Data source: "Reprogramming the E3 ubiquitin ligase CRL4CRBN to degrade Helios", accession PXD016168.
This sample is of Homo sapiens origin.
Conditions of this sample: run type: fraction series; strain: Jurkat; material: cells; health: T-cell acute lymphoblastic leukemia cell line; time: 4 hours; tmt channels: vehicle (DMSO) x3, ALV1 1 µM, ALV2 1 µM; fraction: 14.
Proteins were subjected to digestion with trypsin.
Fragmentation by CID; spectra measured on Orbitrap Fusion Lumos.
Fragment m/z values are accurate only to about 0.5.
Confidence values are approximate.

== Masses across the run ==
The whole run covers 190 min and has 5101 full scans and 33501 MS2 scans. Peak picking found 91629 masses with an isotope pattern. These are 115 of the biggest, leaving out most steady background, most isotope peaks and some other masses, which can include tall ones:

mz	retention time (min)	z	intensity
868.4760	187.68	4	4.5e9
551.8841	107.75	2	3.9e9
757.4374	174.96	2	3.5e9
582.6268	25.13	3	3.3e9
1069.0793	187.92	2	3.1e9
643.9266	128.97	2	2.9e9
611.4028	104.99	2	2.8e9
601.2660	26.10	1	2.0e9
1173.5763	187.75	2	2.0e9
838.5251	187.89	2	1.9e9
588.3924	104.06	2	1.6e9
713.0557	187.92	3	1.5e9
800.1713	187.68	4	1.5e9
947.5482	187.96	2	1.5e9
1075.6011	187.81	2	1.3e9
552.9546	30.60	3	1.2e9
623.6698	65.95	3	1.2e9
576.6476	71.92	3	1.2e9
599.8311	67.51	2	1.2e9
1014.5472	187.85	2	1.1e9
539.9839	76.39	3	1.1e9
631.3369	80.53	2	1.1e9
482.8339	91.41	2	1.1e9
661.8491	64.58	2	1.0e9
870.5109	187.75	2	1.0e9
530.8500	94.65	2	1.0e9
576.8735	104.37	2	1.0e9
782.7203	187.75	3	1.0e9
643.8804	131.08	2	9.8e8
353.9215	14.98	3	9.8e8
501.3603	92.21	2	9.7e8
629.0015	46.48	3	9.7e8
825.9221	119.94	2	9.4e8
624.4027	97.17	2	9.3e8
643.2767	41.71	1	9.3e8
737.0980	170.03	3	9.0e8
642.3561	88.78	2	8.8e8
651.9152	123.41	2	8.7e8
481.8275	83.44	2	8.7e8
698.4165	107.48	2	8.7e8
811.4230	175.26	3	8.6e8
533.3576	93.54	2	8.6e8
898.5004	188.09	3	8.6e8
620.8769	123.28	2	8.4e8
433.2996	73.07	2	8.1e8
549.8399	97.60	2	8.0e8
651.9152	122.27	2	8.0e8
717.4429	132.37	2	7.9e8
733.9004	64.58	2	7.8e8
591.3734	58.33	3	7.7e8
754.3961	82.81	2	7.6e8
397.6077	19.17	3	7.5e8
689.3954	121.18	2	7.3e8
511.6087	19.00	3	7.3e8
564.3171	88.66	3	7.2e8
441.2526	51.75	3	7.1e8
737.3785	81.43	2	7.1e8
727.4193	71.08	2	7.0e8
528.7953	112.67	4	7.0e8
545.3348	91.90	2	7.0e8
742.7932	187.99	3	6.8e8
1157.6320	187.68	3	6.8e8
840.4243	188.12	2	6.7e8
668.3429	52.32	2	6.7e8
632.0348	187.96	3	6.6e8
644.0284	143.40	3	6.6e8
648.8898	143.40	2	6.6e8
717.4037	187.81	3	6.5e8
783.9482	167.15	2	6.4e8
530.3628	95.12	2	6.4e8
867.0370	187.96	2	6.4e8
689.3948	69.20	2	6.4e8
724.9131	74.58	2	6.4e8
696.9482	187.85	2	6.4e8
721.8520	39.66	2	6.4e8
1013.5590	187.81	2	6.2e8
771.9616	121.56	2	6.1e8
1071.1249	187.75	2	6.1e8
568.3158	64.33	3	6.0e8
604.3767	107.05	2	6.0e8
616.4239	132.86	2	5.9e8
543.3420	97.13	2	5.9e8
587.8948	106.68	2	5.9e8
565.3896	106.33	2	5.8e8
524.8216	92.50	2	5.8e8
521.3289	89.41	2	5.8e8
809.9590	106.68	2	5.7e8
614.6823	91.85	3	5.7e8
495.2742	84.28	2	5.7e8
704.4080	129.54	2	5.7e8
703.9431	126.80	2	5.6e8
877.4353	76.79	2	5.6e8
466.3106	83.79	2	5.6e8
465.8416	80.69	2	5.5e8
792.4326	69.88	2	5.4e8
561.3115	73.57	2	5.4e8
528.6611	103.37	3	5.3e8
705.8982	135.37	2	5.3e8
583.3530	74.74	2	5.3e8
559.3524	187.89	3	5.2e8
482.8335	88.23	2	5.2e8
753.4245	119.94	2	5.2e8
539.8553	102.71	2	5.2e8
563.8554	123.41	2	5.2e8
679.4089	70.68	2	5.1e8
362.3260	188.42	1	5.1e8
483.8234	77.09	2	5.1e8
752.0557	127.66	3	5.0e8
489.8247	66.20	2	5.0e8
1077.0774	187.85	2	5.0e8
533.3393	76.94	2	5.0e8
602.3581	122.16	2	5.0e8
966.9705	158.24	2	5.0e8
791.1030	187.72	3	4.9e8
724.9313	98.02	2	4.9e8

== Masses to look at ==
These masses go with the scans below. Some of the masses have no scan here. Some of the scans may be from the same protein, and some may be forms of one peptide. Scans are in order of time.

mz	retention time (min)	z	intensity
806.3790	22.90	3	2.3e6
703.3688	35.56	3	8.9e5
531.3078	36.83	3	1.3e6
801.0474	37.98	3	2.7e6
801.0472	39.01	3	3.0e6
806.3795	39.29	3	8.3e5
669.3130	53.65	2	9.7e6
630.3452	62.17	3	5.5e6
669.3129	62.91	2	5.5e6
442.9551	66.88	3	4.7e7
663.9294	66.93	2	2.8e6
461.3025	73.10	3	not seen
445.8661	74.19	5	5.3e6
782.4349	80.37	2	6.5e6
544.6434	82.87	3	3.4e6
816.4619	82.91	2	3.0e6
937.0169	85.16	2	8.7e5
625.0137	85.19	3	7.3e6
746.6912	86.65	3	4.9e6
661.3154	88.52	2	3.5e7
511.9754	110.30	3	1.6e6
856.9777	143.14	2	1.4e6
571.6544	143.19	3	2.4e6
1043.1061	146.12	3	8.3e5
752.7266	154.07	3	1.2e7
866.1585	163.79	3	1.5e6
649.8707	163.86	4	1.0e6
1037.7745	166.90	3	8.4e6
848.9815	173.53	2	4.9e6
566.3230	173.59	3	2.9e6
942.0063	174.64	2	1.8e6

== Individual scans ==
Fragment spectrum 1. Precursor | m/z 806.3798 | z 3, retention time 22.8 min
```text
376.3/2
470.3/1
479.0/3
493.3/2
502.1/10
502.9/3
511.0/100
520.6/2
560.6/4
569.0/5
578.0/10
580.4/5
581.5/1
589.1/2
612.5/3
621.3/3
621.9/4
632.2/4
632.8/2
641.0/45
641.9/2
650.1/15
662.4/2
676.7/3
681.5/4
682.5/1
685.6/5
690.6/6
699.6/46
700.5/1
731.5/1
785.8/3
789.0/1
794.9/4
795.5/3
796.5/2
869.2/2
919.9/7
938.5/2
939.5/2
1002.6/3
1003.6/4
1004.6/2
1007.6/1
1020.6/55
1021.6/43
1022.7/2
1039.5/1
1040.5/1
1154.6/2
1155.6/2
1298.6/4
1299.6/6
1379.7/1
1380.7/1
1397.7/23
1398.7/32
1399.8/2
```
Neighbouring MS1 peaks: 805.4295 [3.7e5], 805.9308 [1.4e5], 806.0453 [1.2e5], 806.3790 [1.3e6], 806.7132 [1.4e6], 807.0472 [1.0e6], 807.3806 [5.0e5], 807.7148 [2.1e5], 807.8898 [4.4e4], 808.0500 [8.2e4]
Best hit: (tmt)-SESEM(ox)ETDSGVPQNTGM(ox)K(tmt)
Match probability: 99%
Lower-ranked matches: -
From: La-related protein 7 (LARP7, Q4G0J3)
Peak annotations: 511.0 y7 2+, 1020.6 y7, 699.6 b11 2+, 641.0 b10-H2O 2+, 1397.7 b11, 650.1 b10 2+, 502.1 y7-H2O 2+, 578.0 b8 2+, 580.4 y3, 1003.6 y7-NH3, 1298.6 b10, 681.5 y4, 560.6 y8 2+, 621.3 b9 2+, 612.5 b9-H2O 2+, 1002.6 y7-H2O, 795.5 y5, 376.3 y1, 589.1 y9 2+, 938.5 b6, 1154.6 b8, 662.4 b4, 1004.6 y7-NH3 isotope, 682.5 y4 isotope, 581.5 y3 isotope, 1039.5 b7

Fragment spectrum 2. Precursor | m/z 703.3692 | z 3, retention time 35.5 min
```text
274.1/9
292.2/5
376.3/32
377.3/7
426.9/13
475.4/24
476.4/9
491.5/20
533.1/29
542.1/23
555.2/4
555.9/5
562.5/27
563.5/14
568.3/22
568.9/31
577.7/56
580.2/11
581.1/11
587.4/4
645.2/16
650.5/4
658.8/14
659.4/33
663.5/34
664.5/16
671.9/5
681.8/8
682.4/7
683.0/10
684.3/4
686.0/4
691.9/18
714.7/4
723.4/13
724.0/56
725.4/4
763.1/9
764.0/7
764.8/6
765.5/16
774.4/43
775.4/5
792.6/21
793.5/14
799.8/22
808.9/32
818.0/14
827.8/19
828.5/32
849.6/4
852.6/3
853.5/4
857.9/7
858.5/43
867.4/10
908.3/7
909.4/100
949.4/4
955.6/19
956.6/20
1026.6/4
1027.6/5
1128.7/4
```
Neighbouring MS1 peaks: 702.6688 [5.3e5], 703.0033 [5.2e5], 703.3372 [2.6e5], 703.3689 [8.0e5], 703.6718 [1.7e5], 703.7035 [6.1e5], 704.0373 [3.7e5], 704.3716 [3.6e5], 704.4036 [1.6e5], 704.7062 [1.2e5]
Best hit: (tmt)-EVEHQETAYETSVK(tmt)
Match probability: 99%
Lower-ranked matches: -
From: Disrupted in schizophrenia 1 protein (DISC1, Q9NRI5)
Peak annotations: 577.7 b8 2+, 663.5 y4, 376.3 y1, 562.5 y3, 475.4 y2, 542.1 b7 2+, 792.6 y5, 491.5 b6 2+, 955.6 y6, 664.5 y4 isotope, 658.8 b9 2+, 793.5 y5 isotope, 563.5 y3 isotope, 723.4 b10 2+, 426.9 b5 2+, 476.4 y2 isotope, 377.3 y1 isotope, 587.4 b3, 1026.6 y7, 852.6 b5

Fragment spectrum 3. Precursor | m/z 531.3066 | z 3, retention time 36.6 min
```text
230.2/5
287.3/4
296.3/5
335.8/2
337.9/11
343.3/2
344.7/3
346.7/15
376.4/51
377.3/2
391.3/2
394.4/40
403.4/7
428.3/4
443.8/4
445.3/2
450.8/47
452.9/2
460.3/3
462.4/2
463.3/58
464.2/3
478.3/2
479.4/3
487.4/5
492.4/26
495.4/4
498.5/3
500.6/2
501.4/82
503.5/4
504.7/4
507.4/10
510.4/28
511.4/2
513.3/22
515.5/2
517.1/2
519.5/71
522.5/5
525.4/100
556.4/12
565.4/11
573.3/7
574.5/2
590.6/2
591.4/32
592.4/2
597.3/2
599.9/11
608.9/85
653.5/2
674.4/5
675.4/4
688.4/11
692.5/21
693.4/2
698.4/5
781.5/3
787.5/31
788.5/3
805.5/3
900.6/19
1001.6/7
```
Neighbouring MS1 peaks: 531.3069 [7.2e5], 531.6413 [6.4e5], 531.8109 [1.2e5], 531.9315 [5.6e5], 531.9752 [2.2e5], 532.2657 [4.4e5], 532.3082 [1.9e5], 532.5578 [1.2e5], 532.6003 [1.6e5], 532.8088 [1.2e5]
Best hit: (tmt)-DQSQVLTQSK(tmt)
Match probability: 99%
Lower-ranked matches: -
From: AP-4 complex subunit epsilon-1 (AP4E1, Q9UPM8)
Peak annotations: 525.4 prec-H2O 3+, 608.9 b9 2+, 501.4 b7 2+, 463.3 y2, 376.4 y1, 450.8 b6 2+, 394.4 b5 2+, 591.4 y3, 787.5 b5, 492.4 b7-H2O 2+, 692.5 y4, 900.6 b6, 346.7 y4 2+, 556.4 b8-H2O 2+, 688.4 b4, 599.9 b9-H2O 2+, 565.4 b8 2+, 403.4 y5 2+, 1001.6 b7, 674.4 y4-H2O, 296.3 y3 2+, 805.5 y5, 464.2 y2 isotope, 377.3 y1 isotope, 452.9 y6 2+, 592.4 y3 isotope, 693.4 y4 isotope, 517.1 y7 2+

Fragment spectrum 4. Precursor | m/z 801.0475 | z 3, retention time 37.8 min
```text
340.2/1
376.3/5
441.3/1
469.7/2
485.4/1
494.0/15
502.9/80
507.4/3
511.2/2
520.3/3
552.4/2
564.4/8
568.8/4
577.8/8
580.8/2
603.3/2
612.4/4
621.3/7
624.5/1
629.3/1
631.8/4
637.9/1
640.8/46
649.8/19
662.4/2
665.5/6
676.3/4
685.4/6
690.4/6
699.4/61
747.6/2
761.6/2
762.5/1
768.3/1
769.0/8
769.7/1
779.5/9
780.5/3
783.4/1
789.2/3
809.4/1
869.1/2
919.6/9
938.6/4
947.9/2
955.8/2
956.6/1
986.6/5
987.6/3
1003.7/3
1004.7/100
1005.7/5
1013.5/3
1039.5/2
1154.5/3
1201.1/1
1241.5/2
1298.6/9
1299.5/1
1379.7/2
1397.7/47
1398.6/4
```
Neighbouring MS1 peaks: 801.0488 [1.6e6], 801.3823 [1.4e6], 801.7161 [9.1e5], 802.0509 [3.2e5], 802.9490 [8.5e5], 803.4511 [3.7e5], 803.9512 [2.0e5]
Against scan 1, the neutral mass is about 16.00 Da lighter. Shared peaks include scan 1's b8, b8 2+, b9 2+, b10, b10 2+, b11, b11 2+ and y1. Moved by the same mass, divided by the ion's charge: scan 1's y3 to 564.4, y4 to 665.5, y5 to 779.5, y7 to 1004.7, y7 2+ to 502.9.
Best hit: (tmt)-SESEM(ox)ETDSGVPQNTGMK(tmt)
Match probability: 99%
Lower-ranked matches: -
From: La-related protein 7 (LARP7, Q4G0J3)
Peak annotations: 1004.7 y7, 502.9 y7 2+, 699.4 b11 2+, 1397.7 b11, 640.8 b10-H2O 2+, 649.8 b10 2+, 494.0 y7-H2O 2+, 1298.6 b10, 919.6 b15 2+, 779.5 y5, 564.4 y3, 577.8 b8 2+, 621.3 b9 2+, 665.5 y4, 690.4 b11-H2O 2+, 376.3 y1, 986.6 y7-H2O, 1005.7 y7 isotope, 612.4 b9-H2O 2+, 1398.6 b11 isotope, 1154.5 b8, 1013.5 b17 2+, 507.4 y2, 780.5 y5 isotope, 869.1 b14 2+, 580.8 y9 2+, 1241.5 b9, 552.4 y8 2+, 1379.7 b11-H2O, 662.4 b4, 1299.5 b10 isotope, 809.4 b5

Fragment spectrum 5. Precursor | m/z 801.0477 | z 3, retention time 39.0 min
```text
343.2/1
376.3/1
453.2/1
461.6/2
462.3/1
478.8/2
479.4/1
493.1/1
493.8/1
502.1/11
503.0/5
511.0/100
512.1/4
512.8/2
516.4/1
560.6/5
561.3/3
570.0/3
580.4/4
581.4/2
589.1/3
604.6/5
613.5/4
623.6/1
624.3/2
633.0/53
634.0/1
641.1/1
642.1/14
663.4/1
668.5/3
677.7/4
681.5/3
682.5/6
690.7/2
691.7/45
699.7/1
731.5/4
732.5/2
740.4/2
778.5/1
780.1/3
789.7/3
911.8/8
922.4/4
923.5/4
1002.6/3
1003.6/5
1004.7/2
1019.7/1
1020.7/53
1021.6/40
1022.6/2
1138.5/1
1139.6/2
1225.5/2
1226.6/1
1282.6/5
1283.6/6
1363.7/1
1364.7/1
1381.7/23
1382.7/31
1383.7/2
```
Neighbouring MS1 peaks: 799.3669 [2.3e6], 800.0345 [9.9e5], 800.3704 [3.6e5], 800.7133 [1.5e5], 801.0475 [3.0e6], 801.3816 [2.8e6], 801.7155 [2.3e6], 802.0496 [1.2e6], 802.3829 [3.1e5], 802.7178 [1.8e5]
Relative to scan 1, this peptide measures about 16.00 Da lighter. The peaks in common include that scan's y3, y4, y7, y7 2+ and y9 2+. Moved by the same mass, divided by the ion's charge: scan 1's b6 to 922.4, b9 2+ to 613.5, b10 to 1282.6, b10 2+ to 642.1, b11 to 1381.7.
Best hit: (tmt)-SESEMETDSGVPQNTGM(ox)K(tmt)
Match probability: 99%
Lower-ranked matches: -
From: La-related protein 7 (LARP7, Q4G0J3)
Peak annotations: 511.0 y7 2+, 1020.7 y7, 691.7 b11 2+, 1021.6 y7 isotope, 1381.7 b11, 642.1 b10 2+, 502.1 y7-H2O 2+, 911.8 b15 2+, 682.5 b11-H2O 2+, 1282.6 b10, 1003.6 y7-NH3, 580.4 y3, 613.5 b9 2+, 922.4 b6, 1002.6 y7-H2O, 589.1 y9 2+, 681.5 y4, 1004.7 y7-NH3 isotope, 1225.5 b9, 1226.6 b9 isotope

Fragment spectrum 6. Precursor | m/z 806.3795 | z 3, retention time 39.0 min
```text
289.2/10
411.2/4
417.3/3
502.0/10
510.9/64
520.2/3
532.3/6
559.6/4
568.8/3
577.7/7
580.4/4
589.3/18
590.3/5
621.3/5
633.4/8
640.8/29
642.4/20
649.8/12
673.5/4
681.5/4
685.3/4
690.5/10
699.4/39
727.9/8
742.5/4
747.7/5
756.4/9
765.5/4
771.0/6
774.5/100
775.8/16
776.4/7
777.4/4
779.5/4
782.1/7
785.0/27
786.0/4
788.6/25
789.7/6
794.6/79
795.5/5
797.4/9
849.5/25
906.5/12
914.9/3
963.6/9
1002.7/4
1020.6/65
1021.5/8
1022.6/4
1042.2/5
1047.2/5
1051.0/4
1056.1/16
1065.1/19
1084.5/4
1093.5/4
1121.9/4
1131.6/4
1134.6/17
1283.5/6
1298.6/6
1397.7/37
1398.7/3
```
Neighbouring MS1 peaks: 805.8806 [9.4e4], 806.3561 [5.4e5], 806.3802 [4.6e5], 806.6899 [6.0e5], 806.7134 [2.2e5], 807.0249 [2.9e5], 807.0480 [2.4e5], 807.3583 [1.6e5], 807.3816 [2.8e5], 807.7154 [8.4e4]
Same precursor as scan 1, but 16 min later. The peaks in common include that scan's b10, b10 2+, b11, b11 2+, y3, y7, y7 2+ and y9 2+.
Best hit: (tmt)-SESEM(ox)ETDSGVPQNTGM(ox)K(tmt)
Match probability: 90%
Lower-ranked matches: -
From: La-related protein 7 (LARP7, Q4G0J3)
Peak annotations: 1020.6 y7, 510.9 y7 2+, 699.4 b11 2+, 1397.7 b11, 640.8 b10-H2O 2+, 589.3 y9 2+, 649.8 b10 2+, 906.5 y6-NH3, 289.2 a1, 1021.5 y7 isotope, 1298.6 b10, 621.3 b9 2+, 1051.0 y17 2+, 580.4 y3, 1398.7 b11 isotope

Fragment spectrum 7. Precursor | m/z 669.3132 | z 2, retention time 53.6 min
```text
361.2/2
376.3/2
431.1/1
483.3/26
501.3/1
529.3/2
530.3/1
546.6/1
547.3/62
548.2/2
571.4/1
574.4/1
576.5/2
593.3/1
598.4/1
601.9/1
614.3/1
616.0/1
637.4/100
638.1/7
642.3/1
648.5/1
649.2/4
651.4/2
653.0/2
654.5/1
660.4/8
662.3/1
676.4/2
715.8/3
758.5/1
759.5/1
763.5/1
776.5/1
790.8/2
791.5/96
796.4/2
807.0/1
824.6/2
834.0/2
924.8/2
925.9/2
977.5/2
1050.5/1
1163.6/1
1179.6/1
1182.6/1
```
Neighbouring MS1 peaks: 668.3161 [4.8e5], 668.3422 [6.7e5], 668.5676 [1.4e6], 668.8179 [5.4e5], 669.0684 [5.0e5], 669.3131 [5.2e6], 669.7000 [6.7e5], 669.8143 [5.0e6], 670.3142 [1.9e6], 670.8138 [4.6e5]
Best hit: (tmt)-MWEDPM(ox)GAR
Match probability: 98%
Lower-ranked matches: -
From: A-kinase anchor protein 8-like (AKAP8L, Q9ULX6)
Peak annotations: 791.5 y7, 547.3 y5 or b2, 660.4 prec-H2O 2+, 676.4 b3, 977.5 y8

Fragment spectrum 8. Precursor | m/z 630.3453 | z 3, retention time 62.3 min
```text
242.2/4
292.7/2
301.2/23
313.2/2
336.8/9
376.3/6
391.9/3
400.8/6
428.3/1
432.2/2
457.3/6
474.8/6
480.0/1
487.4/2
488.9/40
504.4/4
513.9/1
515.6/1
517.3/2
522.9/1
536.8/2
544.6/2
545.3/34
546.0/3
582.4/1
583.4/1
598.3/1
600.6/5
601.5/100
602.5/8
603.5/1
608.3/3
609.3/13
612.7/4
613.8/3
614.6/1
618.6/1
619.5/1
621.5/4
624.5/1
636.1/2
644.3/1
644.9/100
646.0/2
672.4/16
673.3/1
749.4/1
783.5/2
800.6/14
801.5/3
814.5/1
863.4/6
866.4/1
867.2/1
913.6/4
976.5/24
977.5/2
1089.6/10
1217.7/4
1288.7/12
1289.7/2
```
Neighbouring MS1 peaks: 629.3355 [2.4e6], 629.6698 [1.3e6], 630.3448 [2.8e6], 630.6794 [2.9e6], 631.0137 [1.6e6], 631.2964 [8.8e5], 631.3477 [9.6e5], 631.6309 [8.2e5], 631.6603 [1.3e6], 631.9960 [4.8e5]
Best hit: (tmt)-M(ox)EDQNIIQAPQK(tmt)
Match probability: 99%
Lower-ranked matches: -
From: WASH complex subunit 2C (WASHC2C, Q9Y4E1) (or a close relative)
Peak annotations: 601.5 y3, 644.9 b9 2+, 488.9 b6 2+, 545.3 b7 2+, 976.5 b6, 301.2 y3 2+, 672.4 y4, 800.6 y5, 609.3 b8 2+, 1288.7 b9, 1089.6 b7, 336.8 y4 2+, 602.5 y3 isotope, 400.8 y5 2+, 376.3 y1, 863.4 b5, 457.3 y6 2+, 600.6 b8-H2O 2+, 504.4 y2, 913.6 y6, 1217.7 b8, 621.5 b3, 801.5 y5 isotope, 977.5 b6 isotope, 1289.7 b9 isotope, 673.3 y4 isotope

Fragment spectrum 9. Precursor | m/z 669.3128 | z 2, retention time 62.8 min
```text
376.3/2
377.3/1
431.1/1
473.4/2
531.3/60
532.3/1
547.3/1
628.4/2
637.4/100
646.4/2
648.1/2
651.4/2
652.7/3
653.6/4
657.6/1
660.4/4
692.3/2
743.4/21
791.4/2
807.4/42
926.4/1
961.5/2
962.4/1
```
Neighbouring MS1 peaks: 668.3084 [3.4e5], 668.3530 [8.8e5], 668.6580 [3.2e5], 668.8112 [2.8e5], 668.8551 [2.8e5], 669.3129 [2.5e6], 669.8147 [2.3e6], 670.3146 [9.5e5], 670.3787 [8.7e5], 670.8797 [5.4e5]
Best hit: (tmt)-M(ox)WEDPMGAR
Match probability: 90%
Lower-ranked matches: -
From: A-kinase anchor protein 8-like (AKAP8L, Q9ULX6)
Peak annotations: 531.3 y5, 807.4 b4, 660.4 prec-H2O 2+, 532.3 y5 isotope

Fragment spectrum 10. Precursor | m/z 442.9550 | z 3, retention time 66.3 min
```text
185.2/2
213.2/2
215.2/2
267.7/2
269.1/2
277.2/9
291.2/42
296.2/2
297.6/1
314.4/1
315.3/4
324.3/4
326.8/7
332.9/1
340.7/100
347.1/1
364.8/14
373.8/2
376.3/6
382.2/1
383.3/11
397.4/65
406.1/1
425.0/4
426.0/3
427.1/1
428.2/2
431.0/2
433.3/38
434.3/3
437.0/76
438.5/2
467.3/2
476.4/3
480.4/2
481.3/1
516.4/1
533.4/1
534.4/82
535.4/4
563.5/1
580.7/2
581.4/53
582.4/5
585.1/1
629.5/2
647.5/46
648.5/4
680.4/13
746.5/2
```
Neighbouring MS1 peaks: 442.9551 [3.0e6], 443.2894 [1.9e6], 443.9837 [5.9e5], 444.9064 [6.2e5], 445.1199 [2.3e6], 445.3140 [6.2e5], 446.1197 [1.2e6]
Best hit: (tmt)-LTHVLTGK(tmt)
Match probability: 99%
Lower-ranked matches: -
From: Stromal cell-derived factor 2-like protein 1 (SDF2L1, Q9HCN8)
Peak annotations: 340.7 b4 2+, 534.4 y3, 437.0 prec-H2O 3+, 397.4 b5 2+, 581.4 b3, 647.5 y4, 291.2 b3 2+, 433.3 y2, 364.8 y5-H2O 2+, 680.4 b4, 376.3 y1, 582.4 b3 isotope, 648.5 y4 isotope, 535.4 y3 isotope, 324.3 y4 2+, 476.4 b7 2+, 434.3 y2 isotope, 629.5 y4-H2O, 267.7 y3 2+, 373.8 y5 2+, 746.5 y5

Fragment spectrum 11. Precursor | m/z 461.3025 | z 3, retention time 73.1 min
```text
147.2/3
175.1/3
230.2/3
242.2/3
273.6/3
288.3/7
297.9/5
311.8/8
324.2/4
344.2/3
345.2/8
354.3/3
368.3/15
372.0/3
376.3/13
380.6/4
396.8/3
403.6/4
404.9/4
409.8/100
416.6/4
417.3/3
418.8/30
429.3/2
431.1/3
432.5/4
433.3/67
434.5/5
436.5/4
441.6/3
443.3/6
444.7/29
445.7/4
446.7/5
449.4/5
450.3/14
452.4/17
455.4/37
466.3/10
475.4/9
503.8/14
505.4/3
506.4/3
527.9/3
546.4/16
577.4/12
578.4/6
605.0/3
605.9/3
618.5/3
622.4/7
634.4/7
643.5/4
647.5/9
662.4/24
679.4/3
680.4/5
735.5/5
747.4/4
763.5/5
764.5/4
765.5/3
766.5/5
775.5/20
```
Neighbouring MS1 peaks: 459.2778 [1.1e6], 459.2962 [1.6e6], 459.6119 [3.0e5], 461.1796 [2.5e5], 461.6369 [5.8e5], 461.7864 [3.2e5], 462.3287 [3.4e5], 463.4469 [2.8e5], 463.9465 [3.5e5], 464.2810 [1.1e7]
Best hit: (tmt)-AHAIITLGK(tmt)
Match probability: 99%
Lower-ranked matches: -
From: Condensin-2 complex subunit D3 (NCAPD3, P42695)
Peak annotations: 409.8 b6-H2O 2+, 433.3 y2, 455.4 prec-H2O 3+, 418.8 b6 2+, 546.4 y3, 368.3 b5 2+, 503.8 b8 2+, 376.3 y1, 466.3 b7-H2O 2+, 647.5 y4, 475.4 b7 2+, 622.4 b4, 434.5 y2 isotope, 735.5 b5, 324.2 y4 2+

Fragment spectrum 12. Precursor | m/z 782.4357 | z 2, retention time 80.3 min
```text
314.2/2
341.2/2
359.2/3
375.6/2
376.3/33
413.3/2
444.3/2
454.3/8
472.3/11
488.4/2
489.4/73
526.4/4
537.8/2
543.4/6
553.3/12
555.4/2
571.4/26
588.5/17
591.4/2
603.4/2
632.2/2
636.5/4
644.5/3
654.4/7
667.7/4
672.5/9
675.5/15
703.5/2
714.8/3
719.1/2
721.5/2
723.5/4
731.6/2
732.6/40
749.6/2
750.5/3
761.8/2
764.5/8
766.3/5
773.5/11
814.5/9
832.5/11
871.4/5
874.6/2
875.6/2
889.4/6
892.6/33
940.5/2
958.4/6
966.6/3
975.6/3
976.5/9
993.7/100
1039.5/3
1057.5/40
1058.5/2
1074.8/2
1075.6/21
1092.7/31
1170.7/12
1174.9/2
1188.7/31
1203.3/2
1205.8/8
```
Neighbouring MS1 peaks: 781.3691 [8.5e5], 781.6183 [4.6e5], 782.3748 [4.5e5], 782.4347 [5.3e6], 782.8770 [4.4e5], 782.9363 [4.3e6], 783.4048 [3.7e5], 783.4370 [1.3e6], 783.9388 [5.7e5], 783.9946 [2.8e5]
Best hit: TGAELVTC(cam)GSVLK(tmt)
Match probability: 99%
Lower-ranked matches: -
From: Stromal cell-derived factor 2-like protein 1 (SDF2L1, Q9HCN8)
Peak annotations: 993.7 y7, 489.4 y2, 732.6 y5, 1057.5 b11-H2O, 376.3 y1, 892.6 y6, 1188.7 b12, 1092.7 y8, 571.4 b6, 1075.6 b11, 588.5 y3, 675.5 y4, 553.3 b6-H2O, 1170.7 b12-H2O, 472.3 b5, 773.5 prec-H2O 2+, 832.5 b8, 976.5 b10, 672.5 b7, 814.5 b8-H2O, 1205.8 y9, 454.3 b5-H2O, 654.4 b7-H2O, 958.4 b10-H2O, 889.4 b9, 543.4 a6, 871.4 b9-H2O, 359.2 b4, 975.6 y7-H2O, 644.5 a7, 1058.5 b11-H2O isotope, 488.4 y7-H2O 2+, 874.6 y6-H2O, 1074.8 y8-H2O

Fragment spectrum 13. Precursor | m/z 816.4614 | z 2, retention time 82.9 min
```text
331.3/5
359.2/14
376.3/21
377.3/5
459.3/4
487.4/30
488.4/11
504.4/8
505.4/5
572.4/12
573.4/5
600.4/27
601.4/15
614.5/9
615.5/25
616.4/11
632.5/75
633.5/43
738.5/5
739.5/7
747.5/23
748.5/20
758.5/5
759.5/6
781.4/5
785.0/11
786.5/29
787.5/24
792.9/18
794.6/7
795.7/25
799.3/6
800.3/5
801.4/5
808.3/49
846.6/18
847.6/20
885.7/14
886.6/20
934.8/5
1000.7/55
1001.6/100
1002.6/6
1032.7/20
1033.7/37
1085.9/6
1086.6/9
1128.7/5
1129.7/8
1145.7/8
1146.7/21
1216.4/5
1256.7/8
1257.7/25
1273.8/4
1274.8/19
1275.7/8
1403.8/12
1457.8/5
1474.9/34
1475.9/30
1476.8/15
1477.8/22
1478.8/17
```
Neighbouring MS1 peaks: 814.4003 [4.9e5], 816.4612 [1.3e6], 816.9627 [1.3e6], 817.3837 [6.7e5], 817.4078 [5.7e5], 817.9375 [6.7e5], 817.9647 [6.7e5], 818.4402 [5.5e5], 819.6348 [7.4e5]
Best hit: (tmt)-EQLWVDQQK(tmt)
Match probability: 99%
Lower-ranked matches: -
From: Fidgetin-like protein 1 (FIGNL1, Q6PIW4)
Peak annotations: 632.5 y3, 1000.7 b6, 487.4 b2, 786.5 b4, 600.4 b3, 615.5 y3-NH3, 747.5 y4, 376.3 y1, 1032.7 y6, 846.6 y5, 885.7 b5, 359.2 b1, 572.4 a3, 616.4 y3-NH3 isotope, 488.4 b2 isotope, 614.5 y3-H2O, 1256.7 b8, 1145.7 y7, 504.4 y2, 377.3 y1 isotope, 331.3 a1, 758.5 a4, 459.3 a2, 1273.8 y8

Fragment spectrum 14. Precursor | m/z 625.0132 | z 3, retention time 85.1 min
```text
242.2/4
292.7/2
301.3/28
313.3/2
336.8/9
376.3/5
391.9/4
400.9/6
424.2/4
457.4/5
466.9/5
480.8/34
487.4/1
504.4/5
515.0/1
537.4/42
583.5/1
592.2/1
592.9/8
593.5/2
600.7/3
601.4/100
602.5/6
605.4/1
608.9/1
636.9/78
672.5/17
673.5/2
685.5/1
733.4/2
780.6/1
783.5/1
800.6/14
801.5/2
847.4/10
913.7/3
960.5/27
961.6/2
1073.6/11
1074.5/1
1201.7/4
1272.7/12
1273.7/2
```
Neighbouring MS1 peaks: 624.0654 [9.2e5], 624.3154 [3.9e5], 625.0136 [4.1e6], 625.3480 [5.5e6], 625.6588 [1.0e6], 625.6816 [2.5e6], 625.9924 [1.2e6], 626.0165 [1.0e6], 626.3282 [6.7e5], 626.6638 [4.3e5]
Compared with scan 8, the neutral mass is about 16.00 Da lighter. Recurring here: scan 8's y3, y3 2+, y4, y4 2+, y5, y5 2+, y6 and y6 2+. Moved by the same mass, divided by the ion's charge: that scan's b3 to 605.4, b5 to 847.4, b6 to 960.5, b6 2+ to 480.8, b7 to 1073.6.
Best hit: (tmt)-MEDQNIIQAPQK(tmt)
Match probability: 99%
Lower-ranked matches: -
From: WASH complex subunit 2C (WASHC2C, Q9Y4E1) (or a close relative)
Peak annotations: 601.4 y3, 636.9 b9 2+, 537.4 b7 2+, 480.8 b6 2+, 301.3 y3 2+, 960.5 b6, 672.5 y4, 800.6 y5, 1272.7 b9, 1073.6 b7, 847.4 b5, 336.8 y4 2+, 602.5 y3 isotope, 400.9 y5 2+, 376.3 y1, 457.4 y6 2+, 504.4 y2, 1201.7 b8, 424.2 b5 2+, 913.7 y6, 961.6 b6 isotope, 1273.7 b9 isotope, 801.5 y5 isotope, 733.4 b4, 673.5 y4 isotope, 1074.5 b7 isotope, 605.4 b3

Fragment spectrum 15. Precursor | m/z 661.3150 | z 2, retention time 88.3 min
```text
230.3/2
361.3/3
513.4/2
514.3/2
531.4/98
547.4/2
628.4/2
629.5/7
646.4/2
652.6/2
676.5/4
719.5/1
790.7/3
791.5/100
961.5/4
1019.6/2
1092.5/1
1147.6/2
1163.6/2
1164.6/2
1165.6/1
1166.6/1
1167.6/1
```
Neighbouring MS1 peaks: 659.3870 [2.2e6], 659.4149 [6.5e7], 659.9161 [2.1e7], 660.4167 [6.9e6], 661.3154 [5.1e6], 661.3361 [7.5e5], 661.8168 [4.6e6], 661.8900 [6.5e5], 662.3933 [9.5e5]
Best hit: (tmt)-MWEDPMGAR
Match probability: 99%
Lower-ranked matches: -
From: A-kinase anchor protein 8-like (AKAP8L, Q9ULX6)
Peak annotations: 791.5 b4, 531.4 y5, 629.5 y6-NH3, 676.5 b3, 961.5 y8, 361.3 b1, 646.4 y6, 652.6 prec-H2O 2+, 547.4 b2, 1019.6 b6, 1147.6 b8

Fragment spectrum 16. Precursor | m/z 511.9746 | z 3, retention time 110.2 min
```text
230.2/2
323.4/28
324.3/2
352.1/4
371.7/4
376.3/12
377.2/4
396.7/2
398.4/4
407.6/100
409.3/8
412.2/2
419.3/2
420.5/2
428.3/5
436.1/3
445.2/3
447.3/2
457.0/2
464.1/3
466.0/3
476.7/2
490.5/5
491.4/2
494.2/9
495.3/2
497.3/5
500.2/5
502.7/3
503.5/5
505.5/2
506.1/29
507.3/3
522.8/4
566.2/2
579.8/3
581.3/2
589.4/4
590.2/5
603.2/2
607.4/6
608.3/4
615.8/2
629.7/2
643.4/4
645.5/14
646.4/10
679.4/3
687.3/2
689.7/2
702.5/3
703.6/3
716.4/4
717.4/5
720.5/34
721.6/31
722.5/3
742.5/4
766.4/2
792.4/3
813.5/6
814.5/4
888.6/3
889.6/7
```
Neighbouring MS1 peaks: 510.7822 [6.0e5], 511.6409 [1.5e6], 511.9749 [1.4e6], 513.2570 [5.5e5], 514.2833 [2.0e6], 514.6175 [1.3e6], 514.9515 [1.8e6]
Best hit: (tmt)-MELLTNNLK(tmt)
Match probability: 90%
Lower-ranked matches: -
From: Olfactory receptor 4A15 (OR4A15, Q8NGL6)
Peak annotations: 506.1 prec-H2O 3+, 376.3 y1, 409.3 b5 2+, 717.4 y4, 716.4 b4, 377.2 y1 isotope

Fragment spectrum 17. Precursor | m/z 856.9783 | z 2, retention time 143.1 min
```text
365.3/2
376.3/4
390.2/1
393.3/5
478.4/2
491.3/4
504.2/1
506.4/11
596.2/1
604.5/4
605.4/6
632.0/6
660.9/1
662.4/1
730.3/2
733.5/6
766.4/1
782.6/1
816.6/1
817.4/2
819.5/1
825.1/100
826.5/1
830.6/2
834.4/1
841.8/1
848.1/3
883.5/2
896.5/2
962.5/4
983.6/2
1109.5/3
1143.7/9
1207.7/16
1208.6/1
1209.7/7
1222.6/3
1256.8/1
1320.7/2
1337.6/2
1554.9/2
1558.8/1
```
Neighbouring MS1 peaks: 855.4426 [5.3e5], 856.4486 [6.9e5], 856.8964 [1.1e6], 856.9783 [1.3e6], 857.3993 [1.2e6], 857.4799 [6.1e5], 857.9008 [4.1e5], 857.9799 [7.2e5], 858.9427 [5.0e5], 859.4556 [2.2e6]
Best hit: (tmt)-YIPNISM(ox)C(cam)LK(tmt)
Match probability: 90%
Lower-ranked matches: -
From: Condensin-2 complex subunit D3 (NCAPD3, P42695)
Peak annotations: 1207.7 y8, 506.4 b2, 393.3 b1, 376.3 y1, 604.5 y8 2+, 848.1 prec-H2O 2+, 478.4 a2, 830.6 b5, 365.3 a1, 1208.6 y8 isotope

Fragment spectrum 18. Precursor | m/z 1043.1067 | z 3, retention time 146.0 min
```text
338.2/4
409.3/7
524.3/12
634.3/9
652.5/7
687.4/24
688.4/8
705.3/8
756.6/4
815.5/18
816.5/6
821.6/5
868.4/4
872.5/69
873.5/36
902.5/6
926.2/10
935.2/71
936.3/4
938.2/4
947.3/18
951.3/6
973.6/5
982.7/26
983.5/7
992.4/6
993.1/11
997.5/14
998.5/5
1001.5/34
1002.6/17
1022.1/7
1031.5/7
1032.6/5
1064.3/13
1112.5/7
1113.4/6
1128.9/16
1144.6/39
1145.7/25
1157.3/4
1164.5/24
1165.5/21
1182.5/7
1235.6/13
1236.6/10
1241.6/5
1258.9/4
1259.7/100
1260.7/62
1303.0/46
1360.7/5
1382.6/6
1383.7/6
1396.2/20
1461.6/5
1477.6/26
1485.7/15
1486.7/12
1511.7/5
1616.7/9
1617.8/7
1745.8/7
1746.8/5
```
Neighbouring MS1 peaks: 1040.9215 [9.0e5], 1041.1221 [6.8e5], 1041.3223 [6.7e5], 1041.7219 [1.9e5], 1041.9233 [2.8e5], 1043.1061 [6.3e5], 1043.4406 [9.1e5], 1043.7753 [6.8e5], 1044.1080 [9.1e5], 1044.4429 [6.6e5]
Best hit: (tmt)-SGYDYSELDPEMEM(ox)AYEGQYDAYR
Match probability: 99%
Lower-ranked matches: -
From: A-kinase anchor protein 8-like (AKAP8L, Q9ULX6)
Peak annotations: 1259.7 b9, 935.2 y15 2+, 872.5 y7, 1260.7 b9 isotope, 1303.0 b20 2+, 1144.6 b8, 1001.5 y8, 982.7 b15 2+, 1477.6 b23 2+, 1145.7 b8 isotope, 687.4 y5, 1164.5 y9, 1165.5 y9 isotope, 947.3 b14 2+, 815.5 y6 or b5, 1002.6 y8 isotope, 1128.9 b17 2+, 1485.7 b11, 1235.6 y10, 1064.3 b16 2+, 1486.7 b11 isotope, 524.3 y4, 926.2 y15-H2O 2+, 1236.6 y10 isotope, 634.3 b4-H2O, 1616.7 b12, 688.4 y5 isotope, 1617.8 b12 isotope, 409.3 y3, 1745.8 b13, 1031.5 b7, 652.5 b4, 1383.7 y11 isotope, 902.5 b6, 1382.6 y11, 992.4 y16 2+, 1746.8 b13 isotope, 1511.7 y12, 1241.6 b9-H2O, 973.6 b15-H2O 2+, 1032.6 b7 isotope, 338.2 y2, 756.6 y12 2+

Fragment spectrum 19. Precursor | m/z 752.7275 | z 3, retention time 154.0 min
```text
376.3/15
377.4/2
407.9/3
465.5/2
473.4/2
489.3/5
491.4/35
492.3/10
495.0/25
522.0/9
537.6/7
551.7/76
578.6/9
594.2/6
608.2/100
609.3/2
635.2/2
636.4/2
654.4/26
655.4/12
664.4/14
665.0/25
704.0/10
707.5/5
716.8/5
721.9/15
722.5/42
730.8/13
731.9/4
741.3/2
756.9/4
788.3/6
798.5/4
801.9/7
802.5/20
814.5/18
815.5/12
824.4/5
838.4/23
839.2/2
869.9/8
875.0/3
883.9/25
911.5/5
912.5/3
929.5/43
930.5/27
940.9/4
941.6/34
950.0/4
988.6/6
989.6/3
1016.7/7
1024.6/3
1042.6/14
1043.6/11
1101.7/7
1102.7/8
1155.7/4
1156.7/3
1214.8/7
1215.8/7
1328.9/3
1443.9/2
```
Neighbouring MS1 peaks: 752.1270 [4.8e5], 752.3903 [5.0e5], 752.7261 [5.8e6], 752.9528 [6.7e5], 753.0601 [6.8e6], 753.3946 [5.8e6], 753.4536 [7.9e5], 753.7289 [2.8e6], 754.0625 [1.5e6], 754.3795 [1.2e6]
Best hit: (tmt)-HLESYEILLDC(cam)YDK(tmt)
Match probability: 99%
Lower-ranked matches: -
From: WASH complex subunit 4 (WASHC4, Q2M389)
Peak annotations: 608.2 b8 2+, 551.7 b7 2+, 929.5 y5, 491.4 y2, 930.5 y5 isotope, 654.4 y3, 883.9 b12 2+, 495.0 b6 2+, 814.5 y4, 376.3 y1, 721.9 b10 2+, 1042.6 y6, 664.4 b9 2+, 815.5 y4 isotope, 655.4 y3 isotope, 1043.6 y6 isotope, 492.3 y2 isotope, 578.6 y7 2+, 522.0 y6 2+, 1101.7 b7, 1214.8 b8, 988.6 b6, 911.5 y5-H2O, 824.4 y11 2+, 940.9 b13 2+, 1155.7 y7, 989.6 b6 isotope, 1024.6 y6-H2O, 1156.7 y7 isotope, 407.9 y4 2+, 473.4 y2-H2O, 377.4 y1 isotope

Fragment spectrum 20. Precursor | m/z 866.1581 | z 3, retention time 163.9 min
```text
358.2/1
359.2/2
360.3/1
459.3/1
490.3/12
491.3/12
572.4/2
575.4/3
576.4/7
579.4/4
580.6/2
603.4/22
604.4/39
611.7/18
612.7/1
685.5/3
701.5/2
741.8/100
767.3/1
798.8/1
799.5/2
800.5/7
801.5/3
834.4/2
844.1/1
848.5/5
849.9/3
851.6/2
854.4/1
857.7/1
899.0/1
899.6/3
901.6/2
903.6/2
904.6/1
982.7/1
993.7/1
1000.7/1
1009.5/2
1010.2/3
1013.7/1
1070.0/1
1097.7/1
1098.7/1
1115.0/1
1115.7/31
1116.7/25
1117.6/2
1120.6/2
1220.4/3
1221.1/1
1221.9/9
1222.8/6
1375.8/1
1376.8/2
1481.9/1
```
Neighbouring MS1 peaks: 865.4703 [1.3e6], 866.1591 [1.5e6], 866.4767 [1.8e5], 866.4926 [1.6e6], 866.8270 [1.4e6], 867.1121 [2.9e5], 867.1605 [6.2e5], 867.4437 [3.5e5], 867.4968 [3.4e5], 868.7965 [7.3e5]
Best hit: (tmt)-QTIIDTVDPYPMGK(tmt)PPLPR
Match probability: 99%
Lower-ranked matches: -
From: Isoform 2 of Rap guanine nucleotide exchange factor 2 (RAPGEF2, Q9Y4G8-2)
Peak annotations: 741.8 y11 2+, 1115.7 b8, 1116.7 b8 isotope, 611.7 y9 2+, 1221.9 y9, 800.5 b5, 1222.8 y9 isotope, 848.5 y13 2+, 579.4 y5, 801.5 b5 isotope, 685.5 b4, 572.4 b3, 580.6 y5 isotope, 1481.9 y11

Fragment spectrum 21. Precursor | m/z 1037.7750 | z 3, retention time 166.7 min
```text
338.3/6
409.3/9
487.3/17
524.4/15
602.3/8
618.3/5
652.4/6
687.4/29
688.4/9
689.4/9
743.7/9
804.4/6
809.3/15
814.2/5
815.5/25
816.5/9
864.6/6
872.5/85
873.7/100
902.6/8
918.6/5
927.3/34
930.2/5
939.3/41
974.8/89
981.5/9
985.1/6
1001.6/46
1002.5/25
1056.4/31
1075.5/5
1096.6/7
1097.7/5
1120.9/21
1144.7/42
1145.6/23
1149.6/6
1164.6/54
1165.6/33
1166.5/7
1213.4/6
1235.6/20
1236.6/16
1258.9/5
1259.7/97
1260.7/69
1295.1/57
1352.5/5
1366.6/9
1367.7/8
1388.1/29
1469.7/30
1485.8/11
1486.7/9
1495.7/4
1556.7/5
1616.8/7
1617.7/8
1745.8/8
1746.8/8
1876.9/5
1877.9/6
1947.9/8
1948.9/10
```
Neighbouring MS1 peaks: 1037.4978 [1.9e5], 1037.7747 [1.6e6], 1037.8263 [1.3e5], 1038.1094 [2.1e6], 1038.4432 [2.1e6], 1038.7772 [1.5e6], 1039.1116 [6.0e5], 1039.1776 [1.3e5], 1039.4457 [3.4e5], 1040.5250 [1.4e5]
Against scan 18, the neutral mass is about 16.00 Da lighter. Recurring here: that scan's y2, y3, y4, y5, y7, y8, y9 and y10. Moved by the same mass, divided by the ion's charge: that scan's b14 2+ to 939.3, b15 2+ to 974.8, b16 2+ to 1056.4, b17 2+ to 1120.9, y11 to 1366.6.
Best hit: (tmt)-SGYDYSELDPEMEMAYEGQYDAYR
Match probability: 99%
Lower-ranked matches: -
From: A-kinase anchor protein 8-like (AKAP8L, Q9ULX6)
Peak annotations: 873.7 b13 2+, 1259.7 b9, 974.8 b15 2+, 872.5 y7, 1260.7 b9 isotope, 1164.6 y9, 1001.6 y8, 1144.7 b8, 939.3 b14 2+, 927.3 y15 2+, 1165.6 y9 isotope, 1056.4 b16 2+, 687.4 y5, 1002.5 y8 isotope, 815.5 y6 or b5, 1145.6 b8 isotope, 1120.9 b17 2+, 1235.6 y10, 1236.6 y10 isotope, 809.3 b12 2+, 524.4 y4, 1485.8 b11, 1948.9 b15 isotope, 743.7 b11 2+, 688.4 y5 isotope, 409.3 y3, 1366.6 y11, 1486.7 b11 isotope, 1367.7 y11 isotope, 902.6 b6, 1617.7 b12 isotope, 1746.8 b13 isotope, 1947.9 b15, 1745.8 b13, 1616.8 b12, 1096.6 y18-H2O 2+, 652.4 b4, 864.6 b13-H2O 2+, 1877.9 b14 isotope, 338.3 y2, 618.3 y10 2+, 1876.9 b14, 930.2 b14-H2O 2+, 814.2 y13 2+, 1495.7 y12

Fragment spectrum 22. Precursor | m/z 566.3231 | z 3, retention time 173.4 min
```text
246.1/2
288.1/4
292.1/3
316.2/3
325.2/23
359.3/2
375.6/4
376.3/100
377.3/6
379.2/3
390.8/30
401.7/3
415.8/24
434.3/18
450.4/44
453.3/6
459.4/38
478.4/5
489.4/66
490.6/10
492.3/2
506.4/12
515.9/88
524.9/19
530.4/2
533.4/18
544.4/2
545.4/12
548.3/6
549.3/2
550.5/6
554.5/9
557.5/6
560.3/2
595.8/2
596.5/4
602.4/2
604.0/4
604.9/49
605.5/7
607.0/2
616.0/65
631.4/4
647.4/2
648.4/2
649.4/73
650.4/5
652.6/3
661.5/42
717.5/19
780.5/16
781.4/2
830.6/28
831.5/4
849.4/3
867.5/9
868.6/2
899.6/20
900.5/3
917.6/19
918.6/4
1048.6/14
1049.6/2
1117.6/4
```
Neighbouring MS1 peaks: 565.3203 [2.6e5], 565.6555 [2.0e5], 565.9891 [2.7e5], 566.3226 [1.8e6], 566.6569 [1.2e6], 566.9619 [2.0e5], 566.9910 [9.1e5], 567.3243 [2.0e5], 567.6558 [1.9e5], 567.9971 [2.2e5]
Relative to scan 17, the neutral mass is about 15.99 Da lighter. The peaks in common include that scan's b2, b5 and y1.
Best hit: (tmt)-YIPNISMC(cam)LK(tmt)
Match probability: 99%
Lower-ranked matches: -
From: Condensin-2 complex subunit D3 (NCAPD3, P42695)
Peak annotations: 376.3 y1, 515.9 b7-H2O 2+, 649.4 y3, 489.4 y2, 604.9 b8 2+, 450.4 b6-H2O 2+, 661.5 b9 2+, 459.4 b6 2+, 390.8 y4 2+, 830.6 b5, 415.8 b5 2+, 325.2 y3 2+, 899.6 b6-H2O, 917.6 b6, 524.9 b7 2+, 717.5 b4, 434.3 y5 2+, 780.5 y4, 1048.6 b7, 506.4 b2, 490.6 y2 isotope, 867.5 y5, 377.3 y1 isotope, 478.4 a2, 650.4 y3 isotope, 631.4 y3-H2O, 831.5 b5 isotope, 918.6 b6 isotope, 900.5 b6-H2O isotope, 595.8 b8-H2O 2+, 1049.6 b7 isotope, 868.6 y5 isotope, 781.4 y4 isotope

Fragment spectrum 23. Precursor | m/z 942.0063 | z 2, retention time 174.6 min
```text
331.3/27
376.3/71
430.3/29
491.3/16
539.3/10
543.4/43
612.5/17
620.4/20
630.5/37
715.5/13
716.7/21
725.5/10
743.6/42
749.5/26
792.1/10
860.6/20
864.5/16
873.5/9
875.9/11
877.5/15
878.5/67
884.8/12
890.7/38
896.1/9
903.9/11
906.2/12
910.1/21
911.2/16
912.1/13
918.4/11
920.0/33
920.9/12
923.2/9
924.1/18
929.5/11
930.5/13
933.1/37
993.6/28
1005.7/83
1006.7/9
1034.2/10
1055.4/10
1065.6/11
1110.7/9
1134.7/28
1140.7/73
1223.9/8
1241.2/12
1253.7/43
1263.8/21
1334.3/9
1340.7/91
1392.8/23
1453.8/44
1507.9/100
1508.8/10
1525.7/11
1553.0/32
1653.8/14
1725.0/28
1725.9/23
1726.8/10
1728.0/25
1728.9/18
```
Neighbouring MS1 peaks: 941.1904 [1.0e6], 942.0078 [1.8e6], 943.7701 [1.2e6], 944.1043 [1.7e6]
Best hit: (tmt)-TVLSLFDEEEDK(tmt)
Match probability: 99%
Lower-ranked matches: -
From: WASH complex subunit 2C (WASHC2C, Q9Y4E1) (or a close relative)
Peak annotations: 1507.9 b11, 1340.7 y9, 1005.7 b7, 1140.7 y7, 376.3 y1, 878.5 y5, 1453.8 y10, 543.4 b3, 1253.7 y8, 743.6 b5, 890.7 b6, 630.5 b4, 933.1 prec-H2O 2+, 1553.0 y11, 430.3 b2, 993.6 y6, 1134.7 b8, 331.3 b1, 749.5 y4, 1392.8 b10, 1263.8 b9, 620.4 y3, 860.6 y5-H2O, 612.5 b4-H2O, 491.3 y2, 725.5 b5-H2O, 1508.8 b11 isotope, 1006.7 b7 isotope

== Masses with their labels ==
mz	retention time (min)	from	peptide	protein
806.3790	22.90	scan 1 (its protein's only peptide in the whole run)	(tmt)-SESEM(ox)ETDSGVPQNTGM(ox)K(tmt)	LARP7 (rests on one peptide)
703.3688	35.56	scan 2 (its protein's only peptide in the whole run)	(tmt)-EVEHQETAYETSVK(tmt)	DISC1 (rests on one peptide)
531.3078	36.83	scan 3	(tmt)-DQSQVLTQSK(tmt)	AP4E1
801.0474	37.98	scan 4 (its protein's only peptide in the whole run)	(tmt)-SESEM(ox)ETDSGVPQNTGMK(tmt)	LARP7 (rests on one peptide)
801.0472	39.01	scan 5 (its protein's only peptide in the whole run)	(tmt)-SESEMETDSGVPQNTGM(ox)K(tmt)	LARP7 (rests on one peptide)
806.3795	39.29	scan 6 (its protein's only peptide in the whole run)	(tmt)-SESEM(ox)ETDSGVPQNTGM(ox)K(tmt)	LARP7 (rests on one peptide)
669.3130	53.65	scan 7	(tmt)-MWEDPM(ox)GAR	AKAP8L
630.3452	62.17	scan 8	(tmt)-M(ox)EDQNIIQAPQK(tmt)	WASHC2C (or a close relative)
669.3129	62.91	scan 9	(tmt)-M(ox)WEDPMGAR	AKAP8L
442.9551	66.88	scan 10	(tmt)-LTHVLTGK(tmt)	SDF2L1
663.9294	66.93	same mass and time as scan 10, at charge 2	(tmt)-LTHVLTGK(tmt)	SDF2L1
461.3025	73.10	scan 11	(tmt)-AHAIITLGK(tmt)	NCAPD3
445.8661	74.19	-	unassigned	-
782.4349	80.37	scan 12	TGAELVTC(cam)GSVLK(tmt)	SDF2L1
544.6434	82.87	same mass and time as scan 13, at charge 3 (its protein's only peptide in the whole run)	(tmt)-EQLWVDQQK(tmt)	FIGNL1 (rests on one peptide)
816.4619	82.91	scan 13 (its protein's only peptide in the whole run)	(tmt)-EQLWVDQQK(tmt)	FIGNL1 (rests on one peptide)
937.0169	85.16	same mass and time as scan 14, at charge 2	(tmt)-MEDQNIIQAPQK(tmt)	WASHC2C (or a close relative)
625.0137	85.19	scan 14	(tmt)-MEDQNIIQAPQK(tmt)	WASHC2C (or a close relative)
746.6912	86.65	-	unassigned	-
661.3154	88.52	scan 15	(tmt)-MWEDPMGAR	AKAP8L
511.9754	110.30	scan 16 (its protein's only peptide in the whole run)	(tmt)-MELLTNNLK(tmt)	OR4A15 (rests on one peptide)
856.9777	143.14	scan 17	(tmt)-YIPNISM(ox)C(cam)LK(tmt)	NCAPD3
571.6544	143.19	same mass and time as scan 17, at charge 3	(tmt)-YIPNISM(ox)C(cam)LK(tmt)	NCAPD3
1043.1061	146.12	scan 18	(tmt)-SGYDYSELDPEMEM(ox)AYEGQYDAYR	AKAP8L
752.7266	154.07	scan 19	(tmt)-HLESYEILLDC(cam)YDK(tmt)	WASHC4
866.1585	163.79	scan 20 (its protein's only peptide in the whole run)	(tmt)-QTIIDTVDPYPMGK(tmt)PPLPR	RAPGEF2 (rests on one peptide)
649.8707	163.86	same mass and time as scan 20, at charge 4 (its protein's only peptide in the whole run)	(tmt)-QTIIDTVDPYPMGK(tmt)PPLPR	RAPGEF2 (rests on one peptide)
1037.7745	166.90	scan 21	(tmt)-SGYDYSELDPEMEMAYEGQYDAYR	AKAP8L
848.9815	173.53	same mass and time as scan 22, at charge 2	(tmt)-YIPNISMC(cam)LK(tmt)	NCAPD3
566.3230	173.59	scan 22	(tmt)-YIPNISMC(cam)LK(tmt)	NCAPD3
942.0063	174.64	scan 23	(tmt)-TVLSLFDEEEDK(tmt)	WASHC2C (or a close relative)

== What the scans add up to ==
- Scans 7, 9, 15, 18 and 21: 2 peptides of A-kinase anchor protein 8-like (AKAP8L, Q9ULX6). These scans cover residues 142-165 and 200-208 of its 646 residues.
- Scans 8, 14 and 23: 2 peptides of WASH complex subunit 2C (WASHC2C, Q9Y4E1). These scans cover residues 799-822 of its 1341 residues. Each could also come from a close relative.
- Scans 10 and 12: 2 peptides of Stromal cell-derived factor 2-like protein 1 (SDF2L1, Q9HCN8). These scans cover residues 31-43 and 106-113 of its 221 residues.
- Scans 11, 17 and 22: 2 peptides of Condensin-2 complex subunit D3 (NCAPD3, P42695). These scans cover residues 921-929 and 979-988 of its 1498 residues.